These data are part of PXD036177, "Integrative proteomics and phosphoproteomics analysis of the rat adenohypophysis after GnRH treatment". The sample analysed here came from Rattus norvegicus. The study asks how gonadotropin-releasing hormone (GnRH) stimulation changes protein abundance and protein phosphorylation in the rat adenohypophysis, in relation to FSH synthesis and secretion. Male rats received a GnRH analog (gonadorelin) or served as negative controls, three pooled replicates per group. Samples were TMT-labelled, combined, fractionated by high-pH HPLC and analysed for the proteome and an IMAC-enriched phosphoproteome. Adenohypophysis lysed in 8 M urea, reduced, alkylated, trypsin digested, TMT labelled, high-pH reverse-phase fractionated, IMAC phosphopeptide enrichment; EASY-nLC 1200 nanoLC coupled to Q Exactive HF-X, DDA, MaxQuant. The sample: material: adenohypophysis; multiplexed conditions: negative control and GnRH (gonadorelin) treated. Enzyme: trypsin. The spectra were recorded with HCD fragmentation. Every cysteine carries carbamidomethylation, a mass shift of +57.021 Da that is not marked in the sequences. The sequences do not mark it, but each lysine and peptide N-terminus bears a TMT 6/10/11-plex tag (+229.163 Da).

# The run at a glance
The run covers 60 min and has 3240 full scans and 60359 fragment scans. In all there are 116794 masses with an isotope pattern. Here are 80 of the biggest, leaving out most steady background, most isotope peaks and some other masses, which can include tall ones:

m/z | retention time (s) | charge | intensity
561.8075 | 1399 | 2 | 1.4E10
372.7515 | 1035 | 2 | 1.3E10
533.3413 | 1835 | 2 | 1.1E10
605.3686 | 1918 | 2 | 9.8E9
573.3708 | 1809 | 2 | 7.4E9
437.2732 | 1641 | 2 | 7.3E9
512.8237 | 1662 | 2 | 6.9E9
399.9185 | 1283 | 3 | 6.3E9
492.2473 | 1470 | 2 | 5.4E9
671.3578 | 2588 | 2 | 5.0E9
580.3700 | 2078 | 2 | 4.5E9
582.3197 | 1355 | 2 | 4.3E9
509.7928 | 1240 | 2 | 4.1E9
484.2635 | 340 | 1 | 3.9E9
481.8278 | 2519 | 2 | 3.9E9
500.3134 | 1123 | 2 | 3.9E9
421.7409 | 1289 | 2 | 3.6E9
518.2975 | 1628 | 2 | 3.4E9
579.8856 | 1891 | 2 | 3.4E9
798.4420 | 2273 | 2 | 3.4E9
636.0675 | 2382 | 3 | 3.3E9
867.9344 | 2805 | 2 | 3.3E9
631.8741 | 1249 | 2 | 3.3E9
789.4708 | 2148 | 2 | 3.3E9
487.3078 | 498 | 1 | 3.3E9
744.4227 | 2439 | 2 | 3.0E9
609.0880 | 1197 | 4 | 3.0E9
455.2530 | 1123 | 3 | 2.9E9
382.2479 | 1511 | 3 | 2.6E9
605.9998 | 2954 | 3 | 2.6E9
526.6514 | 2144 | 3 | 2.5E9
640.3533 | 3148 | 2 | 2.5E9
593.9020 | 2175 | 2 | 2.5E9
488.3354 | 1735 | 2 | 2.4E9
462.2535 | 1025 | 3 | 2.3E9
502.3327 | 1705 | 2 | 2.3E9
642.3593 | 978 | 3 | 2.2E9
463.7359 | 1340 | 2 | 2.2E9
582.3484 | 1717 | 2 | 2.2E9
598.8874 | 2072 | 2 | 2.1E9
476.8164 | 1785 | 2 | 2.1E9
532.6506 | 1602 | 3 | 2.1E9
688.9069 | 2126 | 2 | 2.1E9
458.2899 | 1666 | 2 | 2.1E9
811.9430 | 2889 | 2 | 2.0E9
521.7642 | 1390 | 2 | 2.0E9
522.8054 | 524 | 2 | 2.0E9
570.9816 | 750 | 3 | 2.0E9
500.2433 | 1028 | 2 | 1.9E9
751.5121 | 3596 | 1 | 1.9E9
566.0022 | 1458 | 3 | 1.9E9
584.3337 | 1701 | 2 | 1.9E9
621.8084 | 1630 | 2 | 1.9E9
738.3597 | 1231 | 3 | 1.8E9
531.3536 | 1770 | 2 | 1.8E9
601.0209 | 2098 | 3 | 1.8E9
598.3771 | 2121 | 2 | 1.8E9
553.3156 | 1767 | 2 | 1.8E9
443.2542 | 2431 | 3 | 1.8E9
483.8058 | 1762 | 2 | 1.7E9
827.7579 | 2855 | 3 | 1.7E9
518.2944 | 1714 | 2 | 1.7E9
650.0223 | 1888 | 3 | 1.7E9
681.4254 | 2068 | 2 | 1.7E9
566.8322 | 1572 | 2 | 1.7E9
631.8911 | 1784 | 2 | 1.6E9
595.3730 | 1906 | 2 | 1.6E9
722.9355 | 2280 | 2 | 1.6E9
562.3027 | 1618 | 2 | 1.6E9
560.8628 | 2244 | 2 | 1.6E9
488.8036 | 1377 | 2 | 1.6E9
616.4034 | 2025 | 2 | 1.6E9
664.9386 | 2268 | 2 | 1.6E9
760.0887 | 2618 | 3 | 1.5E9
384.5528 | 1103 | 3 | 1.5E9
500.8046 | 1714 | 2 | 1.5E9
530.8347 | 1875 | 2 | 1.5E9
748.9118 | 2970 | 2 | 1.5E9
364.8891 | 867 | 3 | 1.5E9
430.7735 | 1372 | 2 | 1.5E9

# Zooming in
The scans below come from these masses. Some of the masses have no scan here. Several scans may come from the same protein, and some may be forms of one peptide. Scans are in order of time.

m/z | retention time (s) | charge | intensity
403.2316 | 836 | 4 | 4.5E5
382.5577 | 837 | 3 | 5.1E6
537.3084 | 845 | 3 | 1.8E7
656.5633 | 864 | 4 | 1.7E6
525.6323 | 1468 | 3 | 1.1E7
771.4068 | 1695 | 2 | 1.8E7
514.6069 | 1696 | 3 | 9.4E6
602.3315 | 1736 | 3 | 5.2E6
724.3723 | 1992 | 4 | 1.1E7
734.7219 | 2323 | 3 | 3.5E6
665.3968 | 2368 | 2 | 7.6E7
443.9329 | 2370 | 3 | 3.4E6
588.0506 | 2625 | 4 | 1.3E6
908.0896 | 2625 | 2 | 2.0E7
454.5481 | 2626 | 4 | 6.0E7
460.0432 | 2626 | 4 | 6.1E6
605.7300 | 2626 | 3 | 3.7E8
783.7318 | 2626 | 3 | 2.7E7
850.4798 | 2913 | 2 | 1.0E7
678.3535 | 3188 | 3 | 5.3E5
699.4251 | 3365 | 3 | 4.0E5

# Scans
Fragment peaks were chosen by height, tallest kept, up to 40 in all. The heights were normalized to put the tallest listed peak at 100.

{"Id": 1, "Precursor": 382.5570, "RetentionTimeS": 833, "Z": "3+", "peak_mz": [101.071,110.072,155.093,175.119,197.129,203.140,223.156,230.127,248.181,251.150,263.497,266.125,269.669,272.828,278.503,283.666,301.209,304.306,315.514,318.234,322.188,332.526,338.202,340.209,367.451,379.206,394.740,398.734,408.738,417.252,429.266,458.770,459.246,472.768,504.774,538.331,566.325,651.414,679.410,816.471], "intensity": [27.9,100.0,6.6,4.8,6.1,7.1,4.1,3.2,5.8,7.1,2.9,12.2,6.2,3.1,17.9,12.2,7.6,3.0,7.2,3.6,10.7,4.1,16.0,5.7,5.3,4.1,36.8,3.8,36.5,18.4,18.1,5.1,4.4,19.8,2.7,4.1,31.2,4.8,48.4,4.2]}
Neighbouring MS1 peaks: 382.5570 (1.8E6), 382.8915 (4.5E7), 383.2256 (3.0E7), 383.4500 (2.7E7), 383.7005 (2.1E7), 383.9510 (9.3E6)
Proposed peptide: unknown

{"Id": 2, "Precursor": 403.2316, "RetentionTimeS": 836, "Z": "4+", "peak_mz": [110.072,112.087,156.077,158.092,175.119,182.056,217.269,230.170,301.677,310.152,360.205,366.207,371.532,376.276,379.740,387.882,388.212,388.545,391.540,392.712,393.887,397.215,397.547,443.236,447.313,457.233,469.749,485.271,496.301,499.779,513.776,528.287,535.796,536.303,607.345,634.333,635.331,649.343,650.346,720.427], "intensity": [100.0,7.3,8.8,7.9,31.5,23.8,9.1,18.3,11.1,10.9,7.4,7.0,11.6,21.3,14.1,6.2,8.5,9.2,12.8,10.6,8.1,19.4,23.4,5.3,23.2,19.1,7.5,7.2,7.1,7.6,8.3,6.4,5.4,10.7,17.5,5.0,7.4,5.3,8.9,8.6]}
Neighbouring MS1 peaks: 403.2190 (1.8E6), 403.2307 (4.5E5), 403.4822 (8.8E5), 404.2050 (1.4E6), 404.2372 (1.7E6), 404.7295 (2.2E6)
Proposed peptide: EGRPDEIHAK
Probability: 0.99
Peak annotations:
110.07 imm H
112.09 imm R-NH3
230.17 tag ion
376.28 y1
392.71 b5(2+)
447.31 y2
457.23 b6(2+)
513.78 b7(2+)

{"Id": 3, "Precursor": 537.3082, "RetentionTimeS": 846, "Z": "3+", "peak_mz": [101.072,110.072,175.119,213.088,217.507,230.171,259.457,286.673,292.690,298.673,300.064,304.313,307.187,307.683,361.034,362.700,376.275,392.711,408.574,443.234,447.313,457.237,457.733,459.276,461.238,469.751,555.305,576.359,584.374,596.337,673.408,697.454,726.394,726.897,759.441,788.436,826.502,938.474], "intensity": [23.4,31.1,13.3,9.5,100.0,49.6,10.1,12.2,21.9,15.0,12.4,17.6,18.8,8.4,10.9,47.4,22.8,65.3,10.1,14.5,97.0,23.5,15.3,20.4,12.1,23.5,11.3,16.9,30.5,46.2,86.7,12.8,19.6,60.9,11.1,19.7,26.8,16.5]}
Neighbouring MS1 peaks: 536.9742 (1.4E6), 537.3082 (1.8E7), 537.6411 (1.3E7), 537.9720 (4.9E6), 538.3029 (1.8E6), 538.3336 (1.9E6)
Same neutral mass as scan 2, in a different charge state and at about the same time. The peaks in common include that scan's b5(2+), b6(2+), y1 and y2.
Proposed peptide: EGRPDEIHAK
Probability: 0.99
Peak annotations:
110.07 imm H
230.17 tag ion
286.67 b3(2+)
292.69 y3(2+)
376.28 y1
392.71 b5(2+)
447.31 y2
457.24 b6(2+)
555.31 b3-NH3
584.37 y3
697.45 y4
826.50 y5

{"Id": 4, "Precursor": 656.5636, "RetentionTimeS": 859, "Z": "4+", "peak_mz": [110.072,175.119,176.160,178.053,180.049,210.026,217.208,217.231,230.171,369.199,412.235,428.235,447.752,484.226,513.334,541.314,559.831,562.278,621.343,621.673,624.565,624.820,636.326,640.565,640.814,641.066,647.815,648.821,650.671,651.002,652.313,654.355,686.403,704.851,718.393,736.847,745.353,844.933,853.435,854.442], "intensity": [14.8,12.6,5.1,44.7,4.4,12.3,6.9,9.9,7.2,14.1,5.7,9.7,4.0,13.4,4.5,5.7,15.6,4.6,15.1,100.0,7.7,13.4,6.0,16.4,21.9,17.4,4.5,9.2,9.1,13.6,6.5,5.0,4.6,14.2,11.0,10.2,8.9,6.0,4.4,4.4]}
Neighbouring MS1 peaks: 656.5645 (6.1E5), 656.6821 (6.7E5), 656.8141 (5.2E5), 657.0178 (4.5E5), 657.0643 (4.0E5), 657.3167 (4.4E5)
Proposed peptide: LM[Oxidation]DHGQSHPDDKDM[Oxidation]YSTR
Probability: 0.60
Peak annotations:
110.07 imm H
175.12 y1
230.17 tag ion
541.31 b3-CH4SO
640.57 p-CH4SO(4+)
640.81 p-CH4SO(4+) isotope
641.07 p-CH4SO(4+) 2nd isotope
652.31 p-NH3(4+)
704.85 y10-CH4SO(2+)
736.85 y10(2+)

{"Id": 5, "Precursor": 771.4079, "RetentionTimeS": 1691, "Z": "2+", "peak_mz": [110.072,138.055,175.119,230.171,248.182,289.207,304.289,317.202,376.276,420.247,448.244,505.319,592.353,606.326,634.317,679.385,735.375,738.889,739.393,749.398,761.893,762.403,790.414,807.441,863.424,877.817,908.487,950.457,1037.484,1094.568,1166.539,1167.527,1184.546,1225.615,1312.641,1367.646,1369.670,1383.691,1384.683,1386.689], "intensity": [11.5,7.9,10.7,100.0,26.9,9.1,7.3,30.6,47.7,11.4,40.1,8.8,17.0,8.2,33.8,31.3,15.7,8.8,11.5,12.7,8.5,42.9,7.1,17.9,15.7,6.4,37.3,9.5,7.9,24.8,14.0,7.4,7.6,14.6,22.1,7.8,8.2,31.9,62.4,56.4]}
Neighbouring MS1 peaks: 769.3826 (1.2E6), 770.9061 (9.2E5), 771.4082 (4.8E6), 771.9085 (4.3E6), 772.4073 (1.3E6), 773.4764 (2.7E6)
Proposed peptide: SMWTQSSEK
Probability: 0.99
Peak annotations:
230.17 tag ion
289.21 a1
317.20 b1
376.28 y1
420.25 a2
448.24 b2
505.32 y2
592.35 y3
606.33 a3
634.32 b3
679.39 y4
735.38 b4
762.40 p-H2O(2+)
790.41 y5-NH3
807.44 y5
863.42 b5
908.49 y6
950.46 b6
1037.48 b7
1094.57 y7
1166.54 b8
1225.62 y8

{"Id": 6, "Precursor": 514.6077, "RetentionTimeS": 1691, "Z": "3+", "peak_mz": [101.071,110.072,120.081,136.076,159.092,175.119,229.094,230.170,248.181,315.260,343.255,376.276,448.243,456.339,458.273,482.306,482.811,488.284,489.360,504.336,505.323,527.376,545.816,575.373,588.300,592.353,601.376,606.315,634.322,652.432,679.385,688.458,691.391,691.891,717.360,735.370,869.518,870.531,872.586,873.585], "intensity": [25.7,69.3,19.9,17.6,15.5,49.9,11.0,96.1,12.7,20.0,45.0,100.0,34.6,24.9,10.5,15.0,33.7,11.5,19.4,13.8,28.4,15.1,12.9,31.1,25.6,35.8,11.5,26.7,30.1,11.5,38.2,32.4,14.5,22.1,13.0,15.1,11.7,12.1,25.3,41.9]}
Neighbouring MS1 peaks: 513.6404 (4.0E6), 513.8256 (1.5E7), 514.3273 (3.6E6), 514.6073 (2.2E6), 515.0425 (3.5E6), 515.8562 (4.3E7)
Same neutral mass as scan 5, at another charge and at about the same time. The peaks in common include that scan's b2, b3, b4, y1, y2, y3 and y4.
Proposed peptide: SMWTQSSEK
Probability: 0.99
Peak annotations:
101.07 imm Q
159.09 imm W
230.17 tag ion
376.28 y1
448.24 b2
505.32 y2
592.35 y3
634.32 b3
679.39 y4
717.36 b4-H2O
735.37 b4

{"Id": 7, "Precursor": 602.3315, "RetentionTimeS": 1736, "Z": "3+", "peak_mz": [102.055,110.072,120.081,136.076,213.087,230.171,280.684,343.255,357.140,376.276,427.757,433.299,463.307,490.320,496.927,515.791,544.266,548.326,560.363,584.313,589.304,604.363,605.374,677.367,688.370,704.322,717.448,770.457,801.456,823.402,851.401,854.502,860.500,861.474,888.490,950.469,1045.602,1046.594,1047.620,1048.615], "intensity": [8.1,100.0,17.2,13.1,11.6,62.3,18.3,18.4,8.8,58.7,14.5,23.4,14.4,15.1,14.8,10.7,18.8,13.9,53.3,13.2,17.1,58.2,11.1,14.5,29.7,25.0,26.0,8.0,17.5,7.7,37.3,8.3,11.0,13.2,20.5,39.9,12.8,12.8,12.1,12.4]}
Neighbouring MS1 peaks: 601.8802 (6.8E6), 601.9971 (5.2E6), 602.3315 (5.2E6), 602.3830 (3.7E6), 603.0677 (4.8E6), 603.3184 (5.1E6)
Proposed peptide: SEEEFVHINNK with an M+1 precursor
Probability: 0.85
Peak annotations:
102.06 imm E
110.07 imm H
120.08 imm F
230.17 tag ion
376.28 y1
427.76 y5(2+)
490.32 y2
544.27 b7(2+)
604.36 y3
717.45 y4
823.40 a5
851.40 b5
854.50 y5
950.47 b6

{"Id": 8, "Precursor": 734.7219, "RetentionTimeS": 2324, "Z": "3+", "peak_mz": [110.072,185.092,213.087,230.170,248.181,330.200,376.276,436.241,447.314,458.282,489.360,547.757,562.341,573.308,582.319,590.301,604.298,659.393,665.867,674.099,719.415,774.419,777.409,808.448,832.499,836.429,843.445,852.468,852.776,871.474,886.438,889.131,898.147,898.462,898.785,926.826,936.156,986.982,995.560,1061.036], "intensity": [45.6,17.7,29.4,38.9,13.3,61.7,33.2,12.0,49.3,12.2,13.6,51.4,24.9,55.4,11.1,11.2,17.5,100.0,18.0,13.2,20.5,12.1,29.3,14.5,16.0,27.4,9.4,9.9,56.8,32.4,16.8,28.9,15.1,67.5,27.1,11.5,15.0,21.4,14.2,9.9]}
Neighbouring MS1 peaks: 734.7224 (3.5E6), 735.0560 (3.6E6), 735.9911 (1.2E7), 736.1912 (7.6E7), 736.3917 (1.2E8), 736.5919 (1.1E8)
Proposed peptide: SQHQGPDDIYLDDLK
Probability: 0.99
Peak annotations:
110.07 imm H
230.17 tag ion
376.28 y1
489.36 y2
547.76 b8(2+)
582.32 b3
604.30 b9(2+)
719.42 y4
832.50 y5
995.56 y6

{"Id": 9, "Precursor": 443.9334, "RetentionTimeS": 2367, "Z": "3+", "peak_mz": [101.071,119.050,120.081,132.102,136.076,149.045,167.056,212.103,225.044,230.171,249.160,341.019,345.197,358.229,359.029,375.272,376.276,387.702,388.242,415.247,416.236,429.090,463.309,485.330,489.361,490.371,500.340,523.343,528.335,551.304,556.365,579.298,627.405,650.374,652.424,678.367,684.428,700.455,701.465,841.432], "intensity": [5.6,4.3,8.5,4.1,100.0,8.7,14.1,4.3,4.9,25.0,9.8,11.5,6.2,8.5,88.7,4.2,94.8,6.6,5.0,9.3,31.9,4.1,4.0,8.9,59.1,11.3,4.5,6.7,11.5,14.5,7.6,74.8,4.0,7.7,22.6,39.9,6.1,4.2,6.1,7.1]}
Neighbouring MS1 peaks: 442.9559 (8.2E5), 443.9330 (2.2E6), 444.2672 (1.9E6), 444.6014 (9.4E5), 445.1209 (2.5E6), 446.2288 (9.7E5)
Proposed peptide: DAYVYLK
Probability: 0.99
Peak annotations:
136.08 imm Y
230.17 tag ion
345.20 b1
376.28 y1
388.24 a2
416.24 b2
489.36 y2
551.30 a3
579.30 b3
650.37 a4
652.42 y3
678.37 b4
841.43 b5

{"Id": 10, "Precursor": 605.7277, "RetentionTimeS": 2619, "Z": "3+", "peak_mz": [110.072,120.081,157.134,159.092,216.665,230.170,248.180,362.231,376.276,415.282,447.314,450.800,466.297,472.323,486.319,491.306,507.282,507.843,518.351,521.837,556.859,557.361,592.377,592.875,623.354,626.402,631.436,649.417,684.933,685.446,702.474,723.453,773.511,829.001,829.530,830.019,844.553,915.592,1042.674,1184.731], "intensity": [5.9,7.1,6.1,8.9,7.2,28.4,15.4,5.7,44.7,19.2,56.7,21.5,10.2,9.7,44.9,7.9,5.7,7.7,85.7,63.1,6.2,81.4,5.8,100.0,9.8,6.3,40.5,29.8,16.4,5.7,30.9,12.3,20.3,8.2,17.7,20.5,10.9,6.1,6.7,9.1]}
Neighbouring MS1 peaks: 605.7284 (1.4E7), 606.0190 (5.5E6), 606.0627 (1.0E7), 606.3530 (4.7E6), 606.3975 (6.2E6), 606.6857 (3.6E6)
Proposed peptide: KLEAAAAALAAK
Probability: 0.99
Peak annotations:
230.17 tag ion
376.28 y1
415.28 b3(2+)
447.31 y2
450.80 b4(2+)
486.32 b5(2+)
518.35 y3
521.84 b6(2+)
557.36 b7(2+)
592.88 b8(2+)
631.44 y4
649.42 b9(2+)
684.93 b10(2+)
685.45 y5-NH3
702.47 y5
773.51 y6
844.55 y7
915.59 y8
1042.67 b6
1184.73 b8

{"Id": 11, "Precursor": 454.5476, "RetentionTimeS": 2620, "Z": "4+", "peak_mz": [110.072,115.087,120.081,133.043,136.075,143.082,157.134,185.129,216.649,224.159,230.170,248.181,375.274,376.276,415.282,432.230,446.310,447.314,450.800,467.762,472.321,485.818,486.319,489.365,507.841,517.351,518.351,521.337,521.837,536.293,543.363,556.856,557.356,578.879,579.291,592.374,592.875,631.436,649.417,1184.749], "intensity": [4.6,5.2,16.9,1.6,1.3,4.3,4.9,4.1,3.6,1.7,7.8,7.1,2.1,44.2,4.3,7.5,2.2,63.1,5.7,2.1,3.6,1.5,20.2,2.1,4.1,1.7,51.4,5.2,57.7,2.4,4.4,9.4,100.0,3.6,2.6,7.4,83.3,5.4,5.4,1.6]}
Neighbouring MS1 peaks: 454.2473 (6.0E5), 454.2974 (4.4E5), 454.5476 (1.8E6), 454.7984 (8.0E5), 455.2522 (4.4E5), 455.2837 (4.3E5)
Same neutral mass as scan 10, at another charge and at about the same time. Shared peaks include that scan's b7(2+), b8, b8(2+), b9(2+), y1, y2, y3 and y4.
Proposed peptide: KLEAAAAALAAK
Probability: 0.99
Peak annotations:
115.09 internal AA-CO
143.08 internal AA
157.13 internal AL-CO
185.13 internal AL
224.16 y2(2+)
230.17 tag ion
376.28 y1
415.28 b3(2+)
447.31 y2
450.80 b4(2+)
486.32 b5(2+)
518.35 y3
521.84 b6(2+)
557.36 b7(2+)
592.88 b8(2+)
631.44 y4
649.42 b9(2+)
1184.75 b8

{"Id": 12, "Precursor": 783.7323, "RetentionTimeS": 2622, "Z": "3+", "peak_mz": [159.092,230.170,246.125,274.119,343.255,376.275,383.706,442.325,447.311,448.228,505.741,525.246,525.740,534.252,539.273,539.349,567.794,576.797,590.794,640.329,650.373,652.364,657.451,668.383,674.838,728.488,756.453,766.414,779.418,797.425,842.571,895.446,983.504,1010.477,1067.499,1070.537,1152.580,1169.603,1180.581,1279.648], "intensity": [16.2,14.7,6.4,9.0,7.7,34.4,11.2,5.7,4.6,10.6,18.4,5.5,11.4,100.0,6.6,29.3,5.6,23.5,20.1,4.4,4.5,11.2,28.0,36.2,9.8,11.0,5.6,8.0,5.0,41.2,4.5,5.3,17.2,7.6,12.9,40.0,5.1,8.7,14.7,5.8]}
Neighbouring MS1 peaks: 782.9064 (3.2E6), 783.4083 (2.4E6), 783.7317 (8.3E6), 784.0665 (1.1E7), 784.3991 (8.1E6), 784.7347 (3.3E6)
Proposed peptide: GHDLNEDGLVSWEEYK
Probability: 0.99
Peak annotations:
159.09 imm W
230.17 tag ion
246.13 internal SW-CO
274.12 internal SW
376.28 y1
383.71 b5(2+)
448.23 b6(2+)
505.74 b7(2+)
525.25 b8-H2O(2+)
525.74 b8-NH3(2+)
534.25 b8(2+)
539.27 b3
576.80 y7-NH3(2+)
590.79 b9(2+)
640.33 b10(2+)
650.37 y3-H2O
652.36 b4
668.38 y3
674.84 b11-H2O(2+)
779.42 y4-H2O
797.43 y4
895.45 b6
983.50 y5
1010.48 b7
1067.50 b8
1070.54 y6
1152.58 y7-NH3
1169.60 y7
1180.58 b9
1279.65 b10

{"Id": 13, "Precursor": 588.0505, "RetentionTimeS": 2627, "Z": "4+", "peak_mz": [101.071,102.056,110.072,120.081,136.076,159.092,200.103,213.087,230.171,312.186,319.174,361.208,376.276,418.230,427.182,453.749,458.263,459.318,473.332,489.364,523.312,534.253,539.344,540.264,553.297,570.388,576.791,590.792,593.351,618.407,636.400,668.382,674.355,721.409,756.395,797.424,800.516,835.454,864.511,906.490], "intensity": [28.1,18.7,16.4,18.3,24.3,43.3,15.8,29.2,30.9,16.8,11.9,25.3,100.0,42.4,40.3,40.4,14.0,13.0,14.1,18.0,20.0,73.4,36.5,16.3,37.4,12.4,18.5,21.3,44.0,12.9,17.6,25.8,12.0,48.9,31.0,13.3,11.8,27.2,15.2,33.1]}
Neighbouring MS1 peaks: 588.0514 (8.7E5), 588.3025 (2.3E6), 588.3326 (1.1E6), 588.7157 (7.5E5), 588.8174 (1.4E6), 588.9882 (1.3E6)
The same neutral mass as scan 12, in a different charge state and at about the same time. The peaks in common include scan 12's b8(2+), b9(2+), y1, y3 and y4.
Proposed peptide: GHDLNEDGLVSWEEYK
Probability: 0.90
Peak annotations:
102.06 imm E
110.07 imm H
136.08 imm Y
159.09 imm W
230.17 tag ion
376.28 y1
534.25 b8(2+)
539.34 y2
576.79 y7-NH3(2+)
590.79 b9(2+)
668.38 y3
797.42 y4

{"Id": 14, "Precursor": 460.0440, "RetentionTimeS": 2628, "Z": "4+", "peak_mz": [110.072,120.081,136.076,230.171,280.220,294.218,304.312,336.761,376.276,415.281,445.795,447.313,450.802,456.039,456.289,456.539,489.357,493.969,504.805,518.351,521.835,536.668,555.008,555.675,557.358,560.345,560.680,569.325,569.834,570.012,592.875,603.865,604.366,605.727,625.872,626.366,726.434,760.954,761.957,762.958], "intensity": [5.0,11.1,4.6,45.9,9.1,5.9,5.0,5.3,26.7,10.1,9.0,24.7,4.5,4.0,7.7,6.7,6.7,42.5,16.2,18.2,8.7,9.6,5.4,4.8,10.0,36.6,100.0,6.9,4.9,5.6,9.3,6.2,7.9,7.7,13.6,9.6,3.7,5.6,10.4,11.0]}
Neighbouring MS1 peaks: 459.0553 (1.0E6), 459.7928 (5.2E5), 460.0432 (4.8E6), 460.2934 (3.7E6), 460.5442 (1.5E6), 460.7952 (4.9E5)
Proposed peptide: no reliable match

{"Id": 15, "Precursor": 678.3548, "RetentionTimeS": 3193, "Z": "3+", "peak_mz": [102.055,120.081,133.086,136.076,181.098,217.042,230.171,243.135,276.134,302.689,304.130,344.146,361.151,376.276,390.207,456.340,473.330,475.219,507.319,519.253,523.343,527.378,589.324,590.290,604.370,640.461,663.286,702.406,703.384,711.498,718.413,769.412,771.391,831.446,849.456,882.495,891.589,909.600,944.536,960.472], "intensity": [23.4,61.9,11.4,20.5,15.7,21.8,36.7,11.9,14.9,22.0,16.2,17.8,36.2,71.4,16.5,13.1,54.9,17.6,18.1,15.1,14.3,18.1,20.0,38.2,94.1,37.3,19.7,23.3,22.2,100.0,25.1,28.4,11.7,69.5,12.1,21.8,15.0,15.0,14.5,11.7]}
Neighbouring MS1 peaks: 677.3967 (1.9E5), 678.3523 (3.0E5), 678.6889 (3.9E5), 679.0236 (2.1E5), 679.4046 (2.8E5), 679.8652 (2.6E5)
Proposed peptide: DMLLELEEQLAESQR
Probability: 0.98
Peak annotations:
102.06 imm E
230.17 tag ion
390.21 y3
519.25 y4
589.32 b3
590.29 y5
702.41 b4
703.38 y6
831.45 b5
944.54 b6
960.47 y8
Further peaks fit a co-eluting peptide: ILALAPTFEMNPMK/3 at m/z 678.72, with y1 376.28, b2 456.34, y2 507.32, b3 527.38, y3 604.37, b4 640.46, b5 711.50, y4 718.41, y5 849.46, b7 909.60

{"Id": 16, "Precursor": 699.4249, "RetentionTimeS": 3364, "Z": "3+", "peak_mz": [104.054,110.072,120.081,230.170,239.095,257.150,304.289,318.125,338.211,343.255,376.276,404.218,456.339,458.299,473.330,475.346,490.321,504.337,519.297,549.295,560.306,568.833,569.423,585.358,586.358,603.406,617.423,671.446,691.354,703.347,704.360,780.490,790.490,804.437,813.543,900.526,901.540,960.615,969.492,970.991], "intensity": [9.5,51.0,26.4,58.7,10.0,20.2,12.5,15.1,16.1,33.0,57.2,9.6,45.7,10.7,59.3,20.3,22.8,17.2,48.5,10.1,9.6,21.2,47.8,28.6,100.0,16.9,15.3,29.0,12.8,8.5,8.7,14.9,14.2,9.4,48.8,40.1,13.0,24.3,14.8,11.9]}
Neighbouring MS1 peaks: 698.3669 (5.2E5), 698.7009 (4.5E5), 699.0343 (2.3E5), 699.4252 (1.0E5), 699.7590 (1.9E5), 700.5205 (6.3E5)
Proposed peptide: LSELVEHVFPLLNK
Probability: 0.99
Peak annotations:
110.07 imm H
120.08 imm F
230.17 tag ion
343.26 b1
376.28 y1
490.32 y2
519.30 b7(2+)
568.83 b8(2+)
603.41 y3
813.54 y5
900.53 b6
960.62 y6

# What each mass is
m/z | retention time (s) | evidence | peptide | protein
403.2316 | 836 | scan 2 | EGRPDEIHAK | Apool
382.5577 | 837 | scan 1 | no label | -
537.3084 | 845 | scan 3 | EGRPDEIHAK | Apool
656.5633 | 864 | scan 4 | LM[Oxidation]DHGQSHPDDKDM[Oxidation]YSTR (uncertain) | Apool, if the peptide is right
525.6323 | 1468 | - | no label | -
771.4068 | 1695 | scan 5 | SMWTQSSEK | Apool
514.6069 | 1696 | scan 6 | SMWTQSSEK | Apool
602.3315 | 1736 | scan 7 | SEEEFVHINNK with an M+1 precursor | -
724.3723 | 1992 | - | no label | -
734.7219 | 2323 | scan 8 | SQHQGPDDIYLDDLK | Lpin2
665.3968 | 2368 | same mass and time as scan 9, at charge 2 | DAYVYLK | Apool
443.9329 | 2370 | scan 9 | DAYVYLK | Apool
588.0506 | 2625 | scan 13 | GHDLNEDGLVSWEEYK | Calu
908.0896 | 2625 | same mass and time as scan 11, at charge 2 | KLEAAAAALAAK | Rpl4
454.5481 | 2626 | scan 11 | KLEAAAAALAAK | Rpl4
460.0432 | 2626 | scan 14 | no label | -
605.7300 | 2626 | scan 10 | KLEAAAAALAAK | Rpl4
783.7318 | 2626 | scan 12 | GHDLNEDGLVSWEEYK | Calu
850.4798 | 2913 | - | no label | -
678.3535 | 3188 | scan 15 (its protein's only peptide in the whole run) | DMLLELEEQLAESQR | Lrrfip1 (rests on one peptide)
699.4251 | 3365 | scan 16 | LSELVEHVFPLLNK | Lpin2

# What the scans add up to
- Scans 2, 3, 5, 6 and 9: 3 peptides of MICOS complex subunit (Apool, A6IV95). These scans cover residues 99-105, 181-189 and 201-210 of its 265 residues. Scan 4 may belong here too.
- Scans 8 and 16: 2 peptides of phosphatidate phosphatase (Lpin2, A0A0G2JY62). These scans cover residues 431-445 and 889-902 of its 932 residues.